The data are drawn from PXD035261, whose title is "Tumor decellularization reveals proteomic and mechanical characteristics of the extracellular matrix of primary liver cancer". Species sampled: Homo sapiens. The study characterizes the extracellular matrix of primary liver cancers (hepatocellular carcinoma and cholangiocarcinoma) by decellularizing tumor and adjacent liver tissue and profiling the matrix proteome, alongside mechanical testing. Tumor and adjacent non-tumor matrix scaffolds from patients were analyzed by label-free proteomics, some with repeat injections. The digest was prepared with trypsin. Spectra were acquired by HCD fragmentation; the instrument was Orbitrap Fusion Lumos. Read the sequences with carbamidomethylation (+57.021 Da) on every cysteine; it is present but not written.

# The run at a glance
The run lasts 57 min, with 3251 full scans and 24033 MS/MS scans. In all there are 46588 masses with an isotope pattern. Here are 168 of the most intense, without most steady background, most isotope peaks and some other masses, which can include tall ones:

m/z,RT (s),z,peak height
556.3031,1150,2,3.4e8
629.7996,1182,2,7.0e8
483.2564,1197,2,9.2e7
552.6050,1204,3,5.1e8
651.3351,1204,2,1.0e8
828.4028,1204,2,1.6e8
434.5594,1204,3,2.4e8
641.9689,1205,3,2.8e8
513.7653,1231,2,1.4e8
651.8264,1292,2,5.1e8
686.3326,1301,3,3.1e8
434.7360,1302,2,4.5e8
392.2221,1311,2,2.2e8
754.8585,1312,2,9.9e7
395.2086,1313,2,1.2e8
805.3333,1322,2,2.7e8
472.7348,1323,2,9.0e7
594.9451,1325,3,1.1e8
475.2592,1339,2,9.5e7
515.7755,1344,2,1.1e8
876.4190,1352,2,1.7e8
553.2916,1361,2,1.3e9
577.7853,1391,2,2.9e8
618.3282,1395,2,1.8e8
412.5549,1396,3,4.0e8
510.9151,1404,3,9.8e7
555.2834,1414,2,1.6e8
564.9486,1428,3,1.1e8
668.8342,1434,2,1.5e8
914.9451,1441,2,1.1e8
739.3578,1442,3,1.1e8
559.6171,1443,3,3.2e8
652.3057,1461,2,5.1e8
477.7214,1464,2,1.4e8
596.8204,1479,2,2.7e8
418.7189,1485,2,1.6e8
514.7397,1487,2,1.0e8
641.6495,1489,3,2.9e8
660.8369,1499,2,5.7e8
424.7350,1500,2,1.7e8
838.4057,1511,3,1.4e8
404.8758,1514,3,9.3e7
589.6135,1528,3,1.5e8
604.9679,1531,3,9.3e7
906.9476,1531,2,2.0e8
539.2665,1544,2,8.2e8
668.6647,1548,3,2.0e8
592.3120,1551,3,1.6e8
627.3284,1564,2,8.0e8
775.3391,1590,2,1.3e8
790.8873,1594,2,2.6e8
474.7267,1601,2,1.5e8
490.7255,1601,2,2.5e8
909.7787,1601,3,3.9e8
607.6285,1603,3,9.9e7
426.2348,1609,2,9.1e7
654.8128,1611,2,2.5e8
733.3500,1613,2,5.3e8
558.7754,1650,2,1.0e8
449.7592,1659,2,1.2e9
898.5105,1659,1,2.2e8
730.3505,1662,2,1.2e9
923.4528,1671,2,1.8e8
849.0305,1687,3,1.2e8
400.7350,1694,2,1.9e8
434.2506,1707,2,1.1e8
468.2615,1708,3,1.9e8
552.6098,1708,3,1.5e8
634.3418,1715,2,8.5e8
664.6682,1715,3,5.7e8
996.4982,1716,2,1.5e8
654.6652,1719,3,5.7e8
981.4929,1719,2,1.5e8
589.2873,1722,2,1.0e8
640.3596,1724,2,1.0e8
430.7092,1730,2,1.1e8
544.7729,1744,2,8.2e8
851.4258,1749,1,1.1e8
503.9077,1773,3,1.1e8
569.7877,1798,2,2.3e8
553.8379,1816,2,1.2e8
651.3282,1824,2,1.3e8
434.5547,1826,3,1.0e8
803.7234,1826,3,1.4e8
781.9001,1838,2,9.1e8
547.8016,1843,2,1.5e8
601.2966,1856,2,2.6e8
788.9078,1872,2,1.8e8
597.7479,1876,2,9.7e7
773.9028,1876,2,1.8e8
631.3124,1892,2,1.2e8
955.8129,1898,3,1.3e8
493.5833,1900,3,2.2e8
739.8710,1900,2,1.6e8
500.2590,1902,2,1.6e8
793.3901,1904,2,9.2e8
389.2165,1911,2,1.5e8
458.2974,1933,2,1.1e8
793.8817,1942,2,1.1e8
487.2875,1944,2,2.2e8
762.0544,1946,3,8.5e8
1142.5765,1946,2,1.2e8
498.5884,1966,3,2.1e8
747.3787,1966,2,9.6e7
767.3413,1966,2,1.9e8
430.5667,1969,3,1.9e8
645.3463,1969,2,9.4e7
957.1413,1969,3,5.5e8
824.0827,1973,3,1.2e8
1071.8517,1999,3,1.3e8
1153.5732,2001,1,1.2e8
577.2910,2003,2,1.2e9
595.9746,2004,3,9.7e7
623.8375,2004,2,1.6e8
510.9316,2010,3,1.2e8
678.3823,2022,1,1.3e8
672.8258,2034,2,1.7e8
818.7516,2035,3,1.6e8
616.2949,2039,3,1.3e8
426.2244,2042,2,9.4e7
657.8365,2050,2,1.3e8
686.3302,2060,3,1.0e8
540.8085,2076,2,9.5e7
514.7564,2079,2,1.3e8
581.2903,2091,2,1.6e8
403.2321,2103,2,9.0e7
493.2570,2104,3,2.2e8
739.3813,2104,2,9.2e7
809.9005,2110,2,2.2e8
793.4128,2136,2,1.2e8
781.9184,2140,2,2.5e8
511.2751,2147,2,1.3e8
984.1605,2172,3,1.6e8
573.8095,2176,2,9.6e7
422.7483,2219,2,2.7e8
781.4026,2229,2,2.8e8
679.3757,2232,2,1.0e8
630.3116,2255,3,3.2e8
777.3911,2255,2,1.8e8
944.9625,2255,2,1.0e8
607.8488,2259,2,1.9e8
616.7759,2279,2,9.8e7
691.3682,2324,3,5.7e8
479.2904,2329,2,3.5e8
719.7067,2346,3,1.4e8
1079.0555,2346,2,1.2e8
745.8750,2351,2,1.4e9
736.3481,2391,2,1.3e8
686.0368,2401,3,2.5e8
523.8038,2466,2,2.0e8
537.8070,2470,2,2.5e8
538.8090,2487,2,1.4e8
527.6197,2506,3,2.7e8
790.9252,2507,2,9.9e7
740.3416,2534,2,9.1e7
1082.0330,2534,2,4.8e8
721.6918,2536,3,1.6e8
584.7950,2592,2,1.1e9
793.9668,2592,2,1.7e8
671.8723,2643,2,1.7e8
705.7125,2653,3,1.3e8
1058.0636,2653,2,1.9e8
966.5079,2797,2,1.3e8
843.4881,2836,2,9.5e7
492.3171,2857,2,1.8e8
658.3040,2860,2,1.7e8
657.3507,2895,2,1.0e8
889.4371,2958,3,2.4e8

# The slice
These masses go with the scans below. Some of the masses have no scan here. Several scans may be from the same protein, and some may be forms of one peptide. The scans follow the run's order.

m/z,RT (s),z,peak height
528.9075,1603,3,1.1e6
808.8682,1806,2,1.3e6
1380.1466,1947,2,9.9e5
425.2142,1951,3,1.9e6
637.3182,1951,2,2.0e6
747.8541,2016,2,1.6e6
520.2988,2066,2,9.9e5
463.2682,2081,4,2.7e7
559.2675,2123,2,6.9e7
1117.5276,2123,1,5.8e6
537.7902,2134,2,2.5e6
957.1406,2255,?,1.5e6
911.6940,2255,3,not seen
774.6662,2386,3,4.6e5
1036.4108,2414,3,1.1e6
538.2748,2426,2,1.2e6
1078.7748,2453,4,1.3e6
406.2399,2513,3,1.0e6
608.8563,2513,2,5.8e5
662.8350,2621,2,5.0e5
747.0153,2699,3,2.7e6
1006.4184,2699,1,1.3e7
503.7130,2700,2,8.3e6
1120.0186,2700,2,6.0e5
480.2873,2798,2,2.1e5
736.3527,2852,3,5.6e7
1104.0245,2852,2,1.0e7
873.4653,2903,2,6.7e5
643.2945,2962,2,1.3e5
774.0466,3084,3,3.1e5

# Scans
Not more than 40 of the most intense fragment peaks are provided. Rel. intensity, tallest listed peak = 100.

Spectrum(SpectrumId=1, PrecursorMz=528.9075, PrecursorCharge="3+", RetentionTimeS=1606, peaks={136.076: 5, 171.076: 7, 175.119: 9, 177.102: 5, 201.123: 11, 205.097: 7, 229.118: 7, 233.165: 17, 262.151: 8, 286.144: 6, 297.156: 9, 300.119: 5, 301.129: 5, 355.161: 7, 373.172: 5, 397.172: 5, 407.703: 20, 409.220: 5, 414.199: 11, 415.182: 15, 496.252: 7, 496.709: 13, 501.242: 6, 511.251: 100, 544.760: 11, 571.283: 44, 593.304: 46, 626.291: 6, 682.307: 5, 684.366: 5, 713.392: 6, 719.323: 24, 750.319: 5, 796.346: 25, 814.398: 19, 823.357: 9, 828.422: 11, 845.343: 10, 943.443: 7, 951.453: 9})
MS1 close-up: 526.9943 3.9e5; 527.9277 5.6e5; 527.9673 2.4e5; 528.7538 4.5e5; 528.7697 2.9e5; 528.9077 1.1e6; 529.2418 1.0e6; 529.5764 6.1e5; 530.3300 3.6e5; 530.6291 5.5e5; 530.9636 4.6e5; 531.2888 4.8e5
Putative peptide: FGEYHKDDPSSFR - very high
Matched peaks: 593.304 y5, 719.323 y12++, 496.709 b8++, 544.760 y9++, 951.453 y8, 175.119 y1, 297.156 y5++, 823.357 y7, 205.097 b2, 496.252 y4, 626.291 y10++, 136.076 imm Y, 177.102 a2, 373.172 b6-NH3++, 300.119 internal DPS, 409.220 y3

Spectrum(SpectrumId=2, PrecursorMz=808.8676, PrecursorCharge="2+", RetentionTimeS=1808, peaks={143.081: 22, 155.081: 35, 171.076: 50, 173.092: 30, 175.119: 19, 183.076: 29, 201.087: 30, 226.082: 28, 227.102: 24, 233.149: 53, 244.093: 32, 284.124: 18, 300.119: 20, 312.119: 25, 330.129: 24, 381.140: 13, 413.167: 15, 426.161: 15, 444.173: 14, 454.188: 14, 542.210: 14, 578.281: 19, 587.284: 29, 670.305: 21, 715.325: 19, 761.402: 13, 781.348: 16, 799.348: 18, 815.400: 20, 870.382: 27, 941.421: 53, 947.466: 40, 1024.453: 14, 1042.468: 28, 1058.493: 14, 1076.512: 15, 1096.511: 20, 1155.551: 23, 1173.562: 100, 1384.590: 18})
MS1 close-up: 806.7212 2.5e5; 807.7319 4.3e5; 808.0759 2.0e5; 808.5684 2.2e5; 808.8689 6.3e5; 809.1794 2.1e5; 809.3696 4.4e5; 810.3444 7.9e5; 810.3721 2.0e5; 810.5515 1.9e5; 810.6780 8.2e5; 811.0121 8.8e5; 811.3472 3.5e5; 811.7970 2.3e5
Putative peptide: EAENPEGEEKEAATL - very high
Matched peaks: 1173.562 y11, 233.149 y2, 947.466 y9, 244.093 internal EN, 173.092 a2, 201.087 b2, 587.284 y11++, 183.076 b2-H2O, 226.082 internal EN-H2O, 312.119 b3-H2O, 227.102 internal PE, 330.129 b3, 1155.551 y11-H2O, 143.081 internal AA, 670.305 internal PEGEEK, 578.281 y11-H2O++, 284.124 internal PEG, 1384.590 b13, 1076.512 y10, 426.161 b4-H2O, 413.167 internal PEGE, 542.210 internal PEGEE, 1058.493 y10-H2O, 444.173 b4, 761.402 y7

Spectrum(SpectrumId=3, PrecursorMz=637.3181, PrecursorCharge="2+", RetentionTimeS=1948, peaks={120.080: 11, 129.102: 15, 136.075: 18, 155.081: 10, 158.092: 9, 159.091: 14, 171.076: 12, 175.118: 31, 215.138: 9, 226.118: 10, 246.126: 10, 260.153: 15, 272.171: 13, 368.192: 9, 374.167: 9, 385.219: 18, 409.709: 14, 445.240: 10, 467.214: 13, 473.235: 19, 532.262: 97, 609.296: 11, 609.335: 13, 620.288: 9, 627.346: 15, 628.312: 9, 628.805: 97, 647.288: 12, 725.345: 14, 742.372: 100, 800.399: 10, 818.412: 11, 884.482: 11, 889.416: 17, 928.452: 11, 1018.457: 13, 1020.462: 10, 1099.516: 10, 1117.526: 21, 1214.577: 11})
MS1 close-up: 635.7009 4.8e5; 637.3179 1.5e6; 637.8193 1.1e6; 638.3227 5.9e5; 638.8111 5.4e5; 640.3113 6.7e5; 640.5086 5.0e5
Putative peptide: RVELEDWNGR - very high
Matched peaks: 742.372 b6, 628.805 precursor-NH3++, 532.262 y4, 175.118 y1, 1117.526 y9, 385.219 b3, 889.416 y7, 627.346 b5, 725.345 b6-NH3, 159.091 imm W, 609.335 b5-H2O, 1018.457 y8, 647.288 y5, 928.452 b7, 1099.516 b9, 158.092 y1-NH3, 628.312 precursor-H2O++, 368.192 b3-NH3

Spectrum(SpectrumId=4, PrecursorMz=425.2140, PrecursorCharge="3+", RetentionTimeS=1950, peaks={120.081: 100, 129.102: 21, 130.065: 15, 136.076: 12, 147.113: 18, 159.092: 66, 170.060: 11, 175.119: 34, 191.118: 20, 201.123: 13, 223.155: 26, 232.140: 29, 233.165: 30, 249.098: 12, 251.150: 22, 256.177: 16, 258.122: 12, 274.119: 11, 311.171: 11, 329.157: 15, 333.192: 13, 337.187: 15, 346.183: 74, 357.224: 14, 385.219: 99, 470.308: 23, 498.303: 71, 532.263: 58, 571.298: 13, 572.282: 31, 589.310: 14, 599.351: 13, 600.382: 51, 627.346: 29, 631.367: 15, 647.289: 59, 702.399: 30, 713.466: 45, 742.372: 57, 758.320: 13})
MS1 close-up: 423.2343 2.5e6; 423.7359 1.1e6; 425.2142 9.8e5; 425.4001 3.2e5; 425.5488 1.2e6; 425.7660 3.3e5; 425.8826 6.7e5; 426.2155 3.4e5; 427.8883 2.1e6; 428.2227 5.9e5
Same neutral mass as scan 3, at another charge and at about the same time. The peaks in common include scan 3's b3, b5, b6, y1, y4 and y5.
Putative peptide: RVELEDWNGR - very high
Matched peaks: 120.081 b2-NH3++, 385.219 b3, 346.183 y3, 498.303 b4, 159.092 imm W, 647.289 y5, 532.263 y4, 742.372 b6, 175.119 y1, 627.346 b5, 232.140 y2, 470.308 a4, 256.177 b2, 329.157 y3-NH3, 357.224 a3, 758.320 y6-H2O, 599.351 a5, 258.122 y4-NH3++

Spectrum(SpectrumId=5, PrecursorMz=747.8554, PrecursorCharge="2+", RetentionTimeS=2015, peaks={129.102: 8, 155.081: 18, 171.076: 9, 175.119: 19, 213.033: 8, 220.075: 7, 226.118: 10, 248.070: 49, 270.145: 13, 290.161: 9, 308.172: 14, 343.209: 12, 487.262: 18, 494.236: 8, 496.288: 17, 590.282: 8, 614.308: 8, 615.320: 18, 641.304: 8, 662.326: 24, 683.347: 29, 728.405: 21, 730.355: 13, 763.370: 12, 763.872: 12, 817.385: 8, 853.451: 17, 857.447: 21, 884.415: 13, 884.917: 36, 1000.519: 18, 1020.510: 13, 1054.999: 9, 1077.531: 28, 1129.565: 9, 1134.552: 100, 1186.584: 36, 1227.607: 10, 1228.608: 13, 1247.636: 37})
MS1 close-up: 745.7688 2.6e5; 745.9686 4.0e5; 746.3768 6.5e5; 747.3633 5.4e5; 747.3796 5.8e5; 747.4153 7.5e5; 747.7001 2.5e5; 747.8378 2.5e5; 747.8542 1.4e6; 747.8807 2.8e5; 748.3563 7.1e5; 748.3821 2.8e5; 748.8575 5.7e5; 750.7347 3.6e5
Putative peptide: SCIGGYELQGSPAR - very high
Matched peaks: 1134.552 y11, 248.070 b2, 1247.636 y12, 1077.531 y10, 857.447 y8, 728.405 y7, 175.119 y1, 615.320 y6, 487.262 y5, 1020.510 y9, 343.209 y3, 220.075 a2

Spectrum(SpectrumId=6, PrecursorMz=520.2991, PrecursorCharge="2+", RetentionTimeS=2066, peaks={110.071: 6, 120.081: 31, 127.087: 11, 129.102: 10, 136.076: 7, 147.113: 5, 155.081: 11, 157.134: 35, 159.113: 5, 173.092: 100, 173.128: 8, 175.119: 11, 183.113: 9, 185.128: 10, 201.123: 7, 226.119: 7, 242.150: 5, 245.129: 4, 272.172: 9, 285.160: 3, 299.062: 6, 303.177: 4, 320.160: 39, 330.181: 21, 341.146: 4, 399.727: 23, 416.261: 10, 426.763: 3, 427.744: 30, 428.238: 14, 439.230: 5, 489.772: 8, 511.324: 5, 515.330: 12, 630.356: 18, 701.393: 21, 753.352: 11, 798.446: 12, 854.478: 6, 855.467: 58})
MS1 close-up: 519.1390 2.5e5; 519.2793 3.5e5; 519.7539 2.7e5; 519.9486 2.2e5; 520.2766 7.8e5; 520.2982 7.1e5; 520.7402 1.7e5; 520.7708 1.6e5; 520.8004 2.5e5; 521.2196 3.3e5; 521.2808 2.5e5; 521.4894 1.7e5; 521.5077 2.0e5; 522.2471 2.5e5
Putative peptide: AIGPADVIQR - very high
Matched peaks: 855.467 y8, 157.134 a2, 399.727 y7++, 701.393 y6, 630.356 y5, 428.238 y8++, 515.330 y4, 798.446 y7, 175.119 y1, 416.261 y3, 185.128 b2, 226.119 internal GPA, 242.150 b3, 341.146 internal GPAD, 303.177 y2

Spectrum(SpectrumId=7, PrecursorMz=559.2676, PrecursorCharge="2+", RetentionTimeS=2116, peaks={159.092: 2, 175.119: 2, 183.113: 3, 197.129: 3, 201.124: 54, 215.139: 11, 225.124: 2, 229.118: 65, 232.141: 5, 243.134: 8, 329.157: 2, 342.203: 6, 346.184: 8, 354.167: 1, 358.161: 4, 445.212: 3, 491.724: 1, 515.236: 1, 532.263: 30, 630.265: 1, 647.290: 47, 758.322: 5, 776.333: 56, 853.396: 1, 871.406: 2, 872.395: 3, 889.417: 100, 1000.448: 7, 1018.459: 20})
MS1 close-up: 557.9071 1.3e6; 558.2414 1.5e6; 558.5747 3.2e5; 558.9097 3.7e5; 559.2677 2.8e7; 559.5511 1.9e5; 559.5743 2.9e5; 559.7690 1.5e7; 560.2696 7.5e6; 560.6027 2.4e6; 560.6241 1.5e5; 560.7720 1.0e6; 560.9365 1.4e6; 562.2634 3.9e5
Compared with scan 4, this peptide measures about 156.10 Da lighter. The peaks in common include scan 4's y1, y2, y3, y4 and y5. Shifted by that mass: that scan's b3 to 229.118 (b2 here), b4 to 342.203 (b3 here).
Putative peptide: VELEDWNGR - very high
Matched peaks: 889.417 y7, 229.118 b2, 776.333 y6, 201.124 a2, 647.290 y5, 532.263 y4, 1018.459 y8, 215.139 internal EL-CO, 243.134 internal EL, 346.184 y3, 1000.448 y8-H2O, 342.203 b3, 758.322 y6-H2O, 232.141 y2, 358.161 internal LED, 445.212 y7++, 872.395 y7-NH3, 225.124 internal EL-H2O, 175.119 y1, 329.157 y3-NH3, 159.092 imm W, 871.406 y7-H2O, 630.265 y5-NH3, 515.236 y4-NH3

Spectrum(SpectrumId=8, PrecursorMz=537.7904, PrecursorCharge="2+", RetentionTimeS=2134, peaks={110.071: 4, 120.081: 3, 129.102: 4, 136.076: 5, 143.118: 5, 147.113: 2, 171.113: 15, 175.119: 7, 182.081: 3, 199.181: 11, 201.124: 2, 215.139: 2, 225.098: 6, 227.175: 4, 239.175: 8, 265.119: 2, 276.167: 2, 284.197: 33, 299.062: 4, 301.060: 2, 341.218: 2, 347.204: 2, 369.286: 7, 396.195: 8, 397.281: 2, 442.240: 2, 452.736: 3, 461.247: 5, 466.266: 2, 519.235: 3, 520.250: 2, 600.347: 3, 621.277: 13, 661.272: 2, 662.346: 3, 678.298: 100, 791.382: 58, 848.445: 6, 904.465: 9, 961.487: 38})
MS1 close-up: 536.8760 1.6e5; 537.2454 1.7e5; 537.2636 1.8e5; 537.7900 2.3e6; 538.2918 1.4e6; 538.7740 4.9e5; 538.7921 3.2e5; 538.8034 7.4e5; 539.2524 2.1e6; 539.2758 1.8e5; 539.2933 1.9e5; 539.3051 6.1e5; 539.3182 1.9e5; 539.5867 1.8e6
Putative peptide: IGLLGCNATR - very high
Matched peaks: 678.298 y6, 791.382 y7, 961.487 y9, 284.197 b3, 171.113 b2, 621.277 y5, 199.181 internal LL-CO, 904.465 y8, 396.195 y7++, 175.119 y1, 369.286 a4, 461.247 y4, 143.118 a2, 227.175 internal LL, 452.736 y8++, 276.167 y2, 347.204 y3, 341.218 internal GLLG, 661.272 y6-NH3, 397.281 b4

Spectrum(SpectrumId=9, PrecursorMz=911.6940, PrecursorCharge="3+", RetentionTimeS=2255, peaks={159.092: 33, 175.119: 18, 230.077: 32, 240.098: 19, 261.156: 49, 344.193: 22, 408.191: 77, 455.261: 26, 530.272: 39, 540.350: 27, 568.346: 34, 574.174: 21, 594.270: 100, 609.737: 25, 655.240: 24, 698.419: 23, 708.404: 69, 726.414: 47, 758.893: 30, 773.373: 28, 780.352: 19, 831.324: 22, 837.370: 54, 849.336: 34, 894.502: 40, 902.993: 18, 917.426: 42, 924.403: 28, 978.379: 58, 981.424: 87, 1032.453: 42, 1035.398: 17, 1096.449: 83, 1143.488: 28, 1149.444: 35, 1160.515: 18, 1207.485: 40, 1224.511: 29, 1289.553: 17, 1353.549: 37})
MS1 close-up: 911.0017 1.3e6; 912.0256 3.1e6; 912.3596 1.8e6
Putative peptide: DNDNDKFEGNCAEQDGSGWWM(ox)NK - very high
Matched peaks: 594.270 y4, 981.424 y8, 1096.449 y9, 408.191 y3, 978.379 b8, 837.370 y6, 261.156 y2, 1032.453 y9-CH4SO, 917.426 y8-CH4SO, 1207.485 y10-NH3, 530.272 y4-CH4SO, 1353.549 y11, 1149.444 b10, 849.336 b7, 159.092 imm W, 230.077 b2, 1224.511 y10, 773.373 y6-CH4SO, 924.403 y7, 655.240 b11++, 344.193 y3-CH4SO, 831.324 b7-H2O, 574.174 b5, 780.352 y5, 1160.515 y10-CH4SO, 1035.398 b9, 1289.553 y11-CH4SO

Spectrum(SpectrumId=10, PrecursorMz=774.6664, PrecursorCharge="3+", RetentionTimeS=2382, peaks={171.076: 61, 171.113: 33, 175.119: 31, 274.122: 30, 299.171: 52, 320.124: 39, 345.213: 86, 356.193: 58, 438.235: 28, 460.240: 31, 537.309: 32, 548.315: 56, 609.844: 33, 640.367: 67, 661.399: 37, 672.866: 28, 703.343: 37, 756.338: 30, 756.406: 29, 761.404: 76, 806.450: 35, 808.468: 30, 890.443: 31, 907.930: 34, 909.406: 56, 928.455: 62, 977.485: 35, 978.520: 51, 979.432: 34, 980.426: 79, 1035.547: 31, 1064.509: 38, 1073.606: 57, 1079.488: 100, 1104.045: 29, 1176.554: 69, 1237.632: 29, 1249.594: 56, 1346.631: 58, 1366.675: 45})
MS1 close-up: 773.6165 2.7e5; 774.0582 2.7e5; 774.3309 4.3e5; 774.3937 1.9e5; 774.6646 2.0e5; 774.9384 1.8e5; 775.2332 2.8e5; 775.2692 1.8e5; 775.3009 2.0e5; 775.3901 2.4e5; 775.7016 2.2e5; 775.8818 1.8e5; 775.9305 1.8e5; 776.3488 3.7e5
Putative peptide: unidentified

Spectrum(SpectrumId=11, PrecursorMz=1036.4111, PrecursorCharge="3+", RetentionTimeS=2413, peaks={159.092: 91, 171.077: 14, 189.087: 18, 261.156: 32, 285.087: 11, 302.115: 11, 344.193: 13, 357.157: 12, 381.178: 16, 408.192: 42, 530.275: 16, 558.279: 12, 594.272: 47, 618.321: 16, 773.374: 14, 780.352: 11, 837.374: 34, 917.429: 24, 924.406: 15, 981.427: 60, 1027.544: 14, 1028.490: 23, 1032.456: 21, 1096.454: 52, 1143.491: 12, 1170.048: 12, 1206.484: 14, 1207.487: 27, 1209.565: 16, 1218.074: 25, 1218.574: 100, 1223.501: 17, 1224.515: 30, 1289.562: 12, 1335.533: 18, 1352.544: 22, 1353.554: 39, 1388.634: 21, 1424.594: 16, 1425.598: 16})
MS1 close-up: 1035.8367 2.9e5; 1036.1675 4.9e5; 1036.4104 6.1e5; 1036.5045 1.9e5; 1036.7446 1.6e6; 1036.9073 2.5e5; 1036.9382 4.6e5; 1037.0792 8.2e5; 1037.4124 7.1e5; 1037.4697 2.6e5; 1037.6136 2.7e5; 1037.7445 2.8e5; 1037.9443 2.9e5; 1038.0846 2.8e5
Relative to scan 9, the neutral mass is about 374.15 Da heavier. Shared peaks include scan 9's y4, y5, y6, y7, y8, y9, y10 and y11. Shifted by that mass: scan 9's b7 to 1223.501 (b10 here), b8 to 1352.544 (b11 here).
Putative peptide: STWDNDNDKFEGNCAEQDGSGWWM(ox)NK - very high
Matched peaks: 159.092 imm W, 981.427 y8, 1096.454 y9, 594.272 y4, 408.192 y3, 1353.554 y11, 837.374 y6, 261.156 y2, 1224.515 y10, 1207.487 y10-NH3, 917.429 y8-CH4SO, 1352.544 b11, 1032.456 y9-CH4SO, 189.087 b2, 1223.501 b10, 1425.598 y12 iso1, 1424.594 y12, 530.275 y4-CH4SO, 924.406 y7, 171.077 b2-H2O, 773.374 y6-CH4SO, 344.193 y3-CH4SO, 357.157 b3-H2O, 1289.562 y11-CH4SO, 780.352 y5, 302.115 internal WD

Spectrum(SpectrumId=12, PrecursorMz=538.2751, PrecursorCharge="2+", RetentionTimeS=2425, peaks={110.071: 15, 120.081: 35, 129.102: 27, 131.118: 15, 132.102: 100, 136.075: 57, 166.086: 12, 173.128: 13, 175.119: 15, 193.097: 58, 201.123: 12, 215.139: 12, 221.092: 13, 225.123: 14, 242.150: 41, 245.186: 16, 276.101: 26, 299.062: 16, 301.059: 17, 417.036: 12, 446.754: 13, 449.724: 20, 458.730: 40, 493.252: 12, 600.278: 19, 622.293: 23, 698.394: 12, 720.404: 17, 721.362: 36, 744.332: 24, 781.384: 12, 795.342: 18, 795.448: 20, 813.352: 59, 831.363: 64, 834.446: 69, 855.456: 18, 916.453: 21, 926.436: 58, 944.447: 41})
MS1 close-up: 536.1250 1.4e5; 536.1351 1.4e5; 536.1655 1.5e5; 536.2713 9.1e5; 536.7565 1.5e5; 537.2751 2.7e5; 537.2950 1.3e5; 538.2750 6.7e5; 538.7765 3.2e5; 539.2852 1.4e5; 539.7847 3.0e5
Putative peptide: GYELHGSSLL - very high
Matched peaks: 132.102 y1, 831.363 b8, 813.352 b8-H2O, 193.097 a2, 926.436 b9-H2O, 136.075 imm Y, 944.447 b9, 744.332 b7, 916.453 a9, 600.278 b5, 855.456 y8, 245.186 y2, 110.071 imm H, 221.092 b2, 173.128 internal SL-CO, 201.123 internal SL

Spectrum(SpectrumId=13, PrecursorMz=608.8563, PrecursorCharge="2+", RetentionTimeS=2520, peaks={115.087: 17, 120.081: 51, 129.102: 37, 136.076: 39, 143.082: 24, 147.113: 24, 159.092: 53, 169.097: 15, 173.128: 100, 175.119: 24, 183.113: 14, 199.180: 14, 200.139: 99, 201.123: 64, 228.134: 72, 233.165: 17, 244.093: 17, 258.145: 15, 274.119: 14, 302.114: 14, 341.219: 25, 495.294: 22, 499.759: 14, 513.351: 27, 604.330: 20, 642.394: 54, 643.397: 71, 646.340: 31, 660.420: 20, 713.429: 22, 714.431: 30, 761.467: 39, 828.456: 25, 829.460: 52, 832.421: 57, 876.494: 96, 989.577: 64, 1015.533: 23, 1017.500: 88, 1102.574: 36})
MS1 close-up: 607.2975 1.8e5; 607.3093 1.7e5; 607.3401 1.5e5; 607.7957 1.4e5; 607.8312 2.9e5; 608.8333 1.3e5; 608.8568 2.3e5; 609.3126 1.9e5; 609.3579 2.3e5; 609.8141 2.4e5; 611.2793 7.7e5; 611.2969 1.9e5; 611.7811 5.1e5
Putative peptide: NLIDTFPLRK - very high
Matched peaks: 200.139 a2, 876.494 y7, 228.134 b2, 643.397 y5-NH3, 989.577 y8, 120.081 imm F, 761.467 y6, 129.102 y1-H2O, 513.351 y4, 341.219 b3, 147.113 y1, 495.294 y8++, 660.420 y5

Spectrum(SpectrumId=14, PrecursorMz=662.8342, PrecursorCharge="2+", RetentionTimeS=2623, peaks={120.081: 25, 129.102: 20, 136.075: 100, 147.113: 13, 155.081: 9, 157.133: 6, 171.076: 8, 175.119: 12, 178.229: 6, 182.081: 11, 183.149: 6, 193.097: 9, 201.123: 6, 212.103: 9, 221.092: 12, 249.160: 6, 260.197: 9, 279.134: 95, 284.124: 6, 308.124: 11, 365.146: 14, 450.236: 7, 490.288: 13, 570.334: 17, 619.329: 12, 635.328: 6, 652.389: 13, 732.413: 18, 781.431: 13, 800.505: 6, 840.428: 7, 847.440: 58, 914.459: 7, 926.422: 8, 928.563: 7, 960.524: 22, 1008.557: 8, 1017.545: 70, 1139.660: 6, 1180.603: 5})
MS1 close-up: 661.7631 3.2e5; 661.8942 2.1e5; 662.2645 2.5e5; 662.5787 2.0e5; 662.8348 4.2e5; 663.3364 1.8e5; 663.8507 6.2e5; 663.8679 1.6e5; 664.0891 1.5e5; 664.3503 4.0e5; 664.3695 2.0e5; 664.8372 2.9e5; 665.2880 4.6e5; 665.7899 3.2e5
Putative peptide: SGYGLDLETELK - very high
Matched peaks: 136.075 imm Y, 1017.545 y9, 847.440 y7, 960.524 y8, 129.102 y1-H2O, 732.413 y6, 365.146 b4, 490.288 y4, 147.113 y1, 221.092 internal GY, 619.329 y5, 308.124 b3, 193.097 internal GY-CO, 260.197 y2, 1180.603 y10

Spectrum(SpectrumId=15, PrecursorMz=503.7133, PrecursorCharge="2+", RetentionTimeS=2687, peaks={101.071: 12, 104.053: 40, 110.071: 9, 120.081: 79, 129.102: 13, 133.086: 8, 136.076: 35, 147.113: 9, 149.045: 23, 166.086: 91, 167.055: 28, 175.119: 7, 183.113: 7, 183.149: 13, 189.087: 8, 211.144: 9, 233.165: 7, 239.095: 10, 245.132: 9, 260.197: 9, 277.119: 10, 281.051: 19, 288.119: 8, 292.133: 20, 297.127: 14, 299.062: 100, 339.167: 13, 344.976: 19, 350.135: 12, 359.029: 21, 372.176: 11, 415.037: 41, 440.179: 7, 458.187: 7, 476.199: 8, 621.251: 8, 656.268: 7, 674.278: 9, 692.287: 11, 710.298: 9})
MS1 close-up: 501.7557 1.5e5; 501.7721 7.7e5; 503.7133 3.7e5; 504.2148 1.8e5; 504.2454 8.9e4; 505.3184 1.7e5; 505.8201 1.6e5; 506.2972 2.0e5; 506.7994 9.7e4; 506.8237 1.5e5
Putative peptide: TSTADYAMF - very high
Matched peaks: 166.086 y1, 120.081 imm F, 104.053 imm M, 136.076 imm Y, 297.127 y2, 350.135 internal ADY, 692.287 b7-H2O, 710.298 b7, 621.251 b6-H2O, 288.119 internal TAD, 476.199 b5, 189.087 b2, 458.187 b5-H2O

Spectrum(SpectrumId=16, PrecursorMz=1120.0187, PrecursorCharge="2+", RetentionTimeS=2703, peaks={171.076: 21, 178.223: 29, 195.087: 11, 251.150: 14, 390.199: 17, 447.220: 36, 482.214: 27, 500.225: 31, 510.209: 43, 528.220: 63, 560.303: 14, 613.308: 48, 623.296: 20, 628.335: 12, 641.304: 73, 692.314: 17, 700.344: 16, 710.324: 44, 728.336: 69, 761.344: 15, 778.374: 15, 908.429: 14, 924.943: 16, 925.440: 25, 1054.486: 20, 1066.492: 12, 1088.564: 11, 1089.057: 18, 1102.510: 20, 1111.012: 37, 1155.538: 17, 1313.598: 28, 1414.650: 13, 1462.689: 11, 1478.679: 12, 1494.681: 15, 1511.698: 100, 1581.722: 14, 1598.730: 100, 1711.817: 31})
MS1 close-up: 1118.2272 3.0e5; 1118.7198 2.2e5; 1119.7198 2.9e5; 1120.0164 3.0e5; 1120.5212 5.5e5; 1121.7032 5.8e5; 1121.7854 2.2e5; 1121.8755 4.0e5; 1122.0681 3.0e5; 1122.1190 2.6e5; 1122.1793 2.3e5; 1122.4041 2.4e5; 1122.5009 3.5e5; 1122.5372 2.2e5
Putative peptide: EGFGHLSPTGTTEFW(diox)LGNEK - high
Matched peaks: 1598.730 y14, 1511.698 y13, 641.304 b6, 728.336 b7, 528.220 b5, 613.308 a6, 710.324 b7-H2O, 510.209 b5-H2O, 1111.012 precursor-H2O++, 447.220 y4, 500.225 a5, 1711.817 y15, 1313.598 y11, 925.440 y7, 1054.486 y8, 623.296 b6-H2O, 390.199 y3, 1155.538 y9, 700.344 a7, 924.943 y16++, 778.374 y6, 761.344 y6-NH3, 1494.681 y13-NH3, 560.303 y5, 251.150 internal HL, 908.429 b9-H2O, 1414.650 y12, 1066.492 b11-H2O, 195.087 internal GH

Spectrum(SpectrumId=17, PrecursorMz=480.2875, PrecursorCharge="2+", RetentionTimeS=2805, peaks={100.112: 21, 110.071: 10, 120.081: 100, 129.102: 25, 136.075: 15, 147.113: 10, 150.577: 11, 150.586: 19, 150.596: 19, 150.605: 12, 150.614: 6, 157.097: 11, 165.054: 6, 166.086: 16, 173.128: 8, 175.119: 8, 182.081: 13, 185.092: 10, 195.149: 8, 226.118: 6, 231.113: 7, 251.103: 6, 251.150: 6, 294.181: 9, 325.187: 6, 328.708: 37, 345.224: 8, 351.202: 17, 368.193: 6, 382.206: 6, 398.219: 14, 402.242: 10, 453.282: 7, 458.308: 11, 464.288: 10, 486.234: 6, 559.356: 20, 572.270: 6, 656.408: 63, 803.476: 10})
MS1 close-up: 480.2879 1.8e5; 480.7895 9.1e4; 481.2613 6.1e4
Putative peptide: GVFPTLIGR - very high
Matched peaks: 120.081 imm F, 656.408 y6, 328.708 y6++, 129.102 a2, 559.356 y5, 458.308 y4, 157.097 b2, 402.242 y7++, 803.476 y7, 345.224 y3, 175.119 y1

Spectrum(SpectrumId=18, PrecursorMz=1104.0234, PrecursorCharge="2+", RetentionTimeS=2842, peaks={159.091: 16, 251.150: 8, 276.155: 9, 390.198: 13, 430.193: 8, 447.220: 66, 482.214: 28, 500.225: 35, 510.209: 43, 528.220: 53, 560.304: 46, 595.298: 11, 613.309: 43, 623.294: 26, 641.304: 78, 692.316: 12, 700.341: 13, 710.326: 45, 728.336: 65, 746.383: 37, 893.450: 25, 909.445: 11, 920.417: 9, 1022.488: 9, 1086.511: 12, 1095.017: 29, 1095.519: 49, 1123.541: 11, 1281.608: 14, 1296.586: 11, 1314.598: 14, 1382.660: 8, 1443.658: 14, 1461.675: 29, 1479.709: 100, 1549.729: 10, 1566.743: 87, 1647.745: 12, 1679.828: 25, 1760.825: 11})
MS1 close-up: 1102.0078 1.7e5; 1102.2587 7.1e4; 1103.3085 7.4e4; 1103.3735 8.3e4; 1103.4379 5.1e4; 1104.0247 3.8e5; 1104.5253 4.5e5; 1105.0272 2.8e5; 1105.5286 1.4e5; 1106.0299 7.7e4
Against scan 16, this peptide measures about 31.99 Da lighter. Recurring here: that scan's b5, b6, b7, y3, y4 and y5. Shifted by that mass: scan 16's y6 to 746.383, y7 to 893.450, y8 to 1022.488, y9 to 1123.541, y11 to 1281.608.
Putative peptide: EGFGHLSPTGTTEFWLGNEK - very high
Matched peaks: 1479.709 y13, 1566.743 y14, 641.304 b6, 447.220 y4, 728.336 b7, 528.220 b5, 1095.519 precursor-NH3++, 560.304 y5, 710.326 b7-H2O, 613.309 a6, 510.209 b5-H2O, 746.383 y6, 500.225 a5, 1461.675 b14, 1095.017 precursor-H2O++, 623.294 b6-H2O, 893.450 y7, 1679.828 y15, 159.091 imm W, 1281.608 y11, 1443.658 b14-H2O, 1314.598 b13, 390.198 y3, 700.341 a7, 1647.745 b15, 1123.541 y9, 1296.586 b13-H2O, 1760.825 b16, 1549.729 y14-NH3, 1022.488 y8, 276.155 y2, 251.150 internal HL, 1382.660 y12, 430.193 y4-NH3

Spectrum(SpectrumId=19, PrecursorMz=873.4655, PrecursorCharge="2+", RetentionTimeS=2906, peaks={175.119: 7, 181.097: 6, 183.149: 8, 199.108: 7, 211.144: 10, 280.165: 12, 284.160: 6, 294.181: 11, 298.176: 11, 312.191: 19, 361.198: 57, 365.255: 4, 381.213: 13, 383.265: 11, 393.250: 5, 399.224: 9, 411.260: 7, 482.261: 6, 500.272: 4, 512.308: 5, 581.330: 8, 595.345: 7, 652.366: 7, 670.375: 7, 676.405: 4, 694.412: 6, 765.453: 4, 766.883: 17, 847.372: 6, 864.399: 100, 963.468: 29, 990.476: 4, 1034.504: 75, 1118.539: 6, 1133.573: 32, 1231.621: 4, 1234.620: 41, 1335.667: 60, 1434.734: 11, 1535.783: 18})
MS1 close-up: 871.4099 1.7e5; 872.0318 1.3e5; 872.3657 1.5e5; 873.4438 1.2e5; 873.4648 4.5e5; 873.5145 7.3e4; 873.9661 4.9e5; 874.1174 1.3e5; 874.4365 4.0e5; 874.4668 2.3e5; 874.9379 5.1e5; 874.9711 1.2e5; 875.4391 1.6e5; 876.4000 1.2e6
Putative peptide: LPTVTTVAVPAGYDWR - very high
Matched peaks: 864.399 y7, 1034.504 y9, 1335.667 y12, 361.198 y2, 1234.620 y11, 1133.573 y10, 963.468 y8, 312.191 b3, 1535.783 y14, 280.165 internal PTV-H2O, 294.181 b3-H2O, 1434.734 y13, 383.265 a4, 298.176 internal PTV, 211.144 b2, 399.224 internal PTVT, 183.149 a2, 199.108 internal PT, 411.260 b4, 175.119 y1, 595.345 b6-H2O, 847.372 y7-NH3, 181.097 internal PT-H2O, 694.412 b7-H2O, 512.308 b5, 393.250 b4-H2O, 500.272 internal PTVTT, 765.453 b8-H2O

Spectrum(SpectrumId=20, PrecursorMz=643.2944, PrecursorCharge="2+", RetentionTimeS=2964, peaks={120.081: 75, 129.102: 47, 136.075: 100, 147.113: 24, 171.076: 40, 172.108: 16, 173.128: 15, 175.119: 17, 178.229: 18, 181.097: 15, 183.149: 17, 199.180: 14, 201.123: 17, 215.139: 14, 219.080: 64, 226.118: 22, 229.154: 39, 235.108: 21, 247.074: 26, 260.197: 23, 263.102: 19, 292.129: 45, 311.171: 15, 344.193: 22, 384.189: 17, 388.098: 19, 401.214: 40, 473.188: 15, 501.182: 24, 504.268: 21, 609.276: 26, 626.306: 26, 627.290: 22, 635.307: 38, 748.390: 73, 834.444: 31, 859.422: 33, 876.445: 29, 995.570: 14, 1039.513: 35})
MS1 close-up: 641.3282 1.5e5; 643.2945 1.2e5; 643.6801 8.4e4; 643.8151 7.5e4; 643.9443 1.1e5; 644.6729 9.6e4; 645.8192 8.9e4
Putative peptide: DMYQIMDEIK - very high
Matched peaks: 136.075 imm Y, 748.390 y6, 219.080 a2, 129.102 y1-H2O, 635.307 y5, 1039.513 y8, 859.422 y7-NH3, 876.445 y7, 247.074 b2, 147.113 y1, 260.197 y2, 504.268 y4

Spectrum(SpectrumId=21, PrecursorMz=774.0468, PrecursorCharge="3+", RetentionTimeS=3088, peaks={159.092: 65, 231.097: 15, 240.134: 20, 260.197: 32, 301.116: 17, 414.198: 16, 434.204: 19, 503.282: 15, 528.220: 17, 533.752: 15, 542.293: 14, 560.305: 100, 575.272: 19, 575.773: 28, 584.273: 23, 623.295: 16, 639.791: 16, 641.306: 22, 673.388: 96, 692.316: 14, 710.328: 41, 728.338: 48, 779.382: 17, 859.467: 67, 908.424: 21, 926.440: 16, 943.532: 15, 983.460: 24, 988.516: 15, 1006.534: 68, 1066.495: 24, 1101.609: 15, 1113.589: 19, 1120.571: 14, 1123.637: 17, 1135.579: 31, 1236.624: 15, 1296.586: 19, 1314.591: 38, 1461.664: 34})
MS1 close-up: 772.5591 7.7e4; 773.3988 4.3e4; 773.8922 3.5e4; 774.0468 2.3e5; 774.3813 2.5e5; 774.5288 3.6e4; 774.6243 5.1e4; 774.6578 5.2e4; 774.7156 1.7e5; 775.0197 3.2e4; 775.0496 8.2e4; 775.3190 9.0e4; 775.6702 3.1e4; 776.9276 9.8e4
Against scan 18, this peptide measures about 113.09 Da heavier. Recurring here: that scan's b5, b6, b7, b13 and b14. Shifted by that mass: that scan's y3 to 503.282 (y4 here), y4 to 560.305 (y5 here), y5 to 673.388 (y6 here), y6 to 859.467 (y7 here), y7 to 1006.534 (y8 here).
Putative peptide: EGFGHLSPTGTTEFWLGNEKI - very high
Matched peaks: 560.305 y5, 673.388 y6, 1006.534 y8, 859.467 y7, 159.092 imm W, 728.338 b7, 710.328 b7-H2O, 1314.591 b13, 1461.664 b14, 260.197 y2, 1135.579 y9, 1066.495 b11-H2O, 983.460 b10, 584.273 b12-H2O++, 641.306 b6, 908.424 b9-H2O, 1296.586 b13-H2O, 301.116 internal GNE, 528.220 b5, 926.440 b9, 414.198 internal LGNE, 623.295 b6-H2O, 503.282 y4, 988.516 y8-H2O, 1236.624 y10, 231.097 internal TE, 533.752 b11-H2O++, 542.293 y5-H2O

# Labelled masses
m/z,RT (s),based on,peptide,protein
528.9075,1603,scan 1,FGEYHKDDPSSFR,SEC23A
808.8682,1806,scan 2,EAENPEGEEKEAATL,HDGF
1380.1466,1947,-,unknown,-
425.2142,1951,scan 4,RVELEDWNGR,FGG
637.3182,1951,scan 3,RVELEDWNGR,FGG
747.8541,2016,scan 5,SCIGGYELQGSPAR,SRPX
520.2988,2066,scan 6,AIGPADVIQR,AMDHD1
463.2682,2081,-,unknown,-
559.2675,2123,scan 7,VELEDWNGR,FGG
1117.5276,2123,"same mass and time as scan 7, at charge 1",VELEDWNGR,FGG
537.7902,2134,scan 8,IGLLGCNATR,AGXT
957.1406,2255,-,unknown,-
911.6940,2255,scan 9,DNDNDKFEGNCAEQDGSGWWM(ox)NK,FGG
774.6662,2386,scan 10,unknown,-
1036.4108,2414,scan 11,STWDNDNDKFEGNCAEQDGSGWWM(ox)NK,FGG
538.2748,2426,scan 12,GYELHGSSLL,SRPX
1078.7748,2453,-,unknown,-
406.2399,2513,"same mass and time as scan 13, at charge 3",NLIDTFPLRK,SRPX
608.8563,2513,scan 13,NLIDTFPLRK,SRPX
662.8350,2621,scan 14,SGYGLDLETELK,AMDHD1
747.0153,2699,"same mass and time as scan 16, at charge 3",EGFGHLSPTGTTEFW(diox)LGNEK,FGG
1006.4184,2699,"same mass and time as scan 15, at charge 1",TSTADYAMF,FGG
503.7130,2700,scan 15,TSTADYAMF,FGG
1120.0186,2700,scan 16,EGFGHLSPTGTTEFW(diox)LGNEK,FGG
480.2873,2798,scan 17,GVFPTLIGR,SRPX
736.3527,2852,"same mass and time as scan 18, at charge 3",EGFGHLSPTGTTEFWLGNEK,FGG
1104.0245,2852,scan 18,EGFGHLSPTGTTEFWLGNEK,FGG
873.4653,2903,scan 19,LPTVTTVAVPAGYDWR,AGXT
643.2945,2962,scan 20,DMYQIMDEIK,AGXT
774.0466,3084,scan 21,EGFGHLSPTGTTEFWLGNEKI,FGG

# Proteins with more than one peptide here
- Scans 3, 4, 7, 9, 11, 15, 16, 18 and 21: 7 peptides of Fibrinogen gamma chain (FGG, P02679). These scans cover residues 239-259, 273-291 and 339-364 of its 453 residues.
- Scans 5, 12, 13 and 17: 4 peptides of Sushi repeat-containing protein SRPX (SRPX, P78539). These scans cover residues 92-101, 289-302, 381-389 and 440-449 of its 464 residues.
- Scans 6 and 14: 2 peptides of Probable imidazolonepropionase (AMDHD1, Q96NU7). These scans cover residues 52-61 and 157-168 of its 426 residues.
- Scans 8, 19 and 20: 3 peptides of Alanine--glyoxylate aminotransferase (AGXT, P21549). These scans cover residues 52-61, 318-333 and 361-370 of its 392 residues.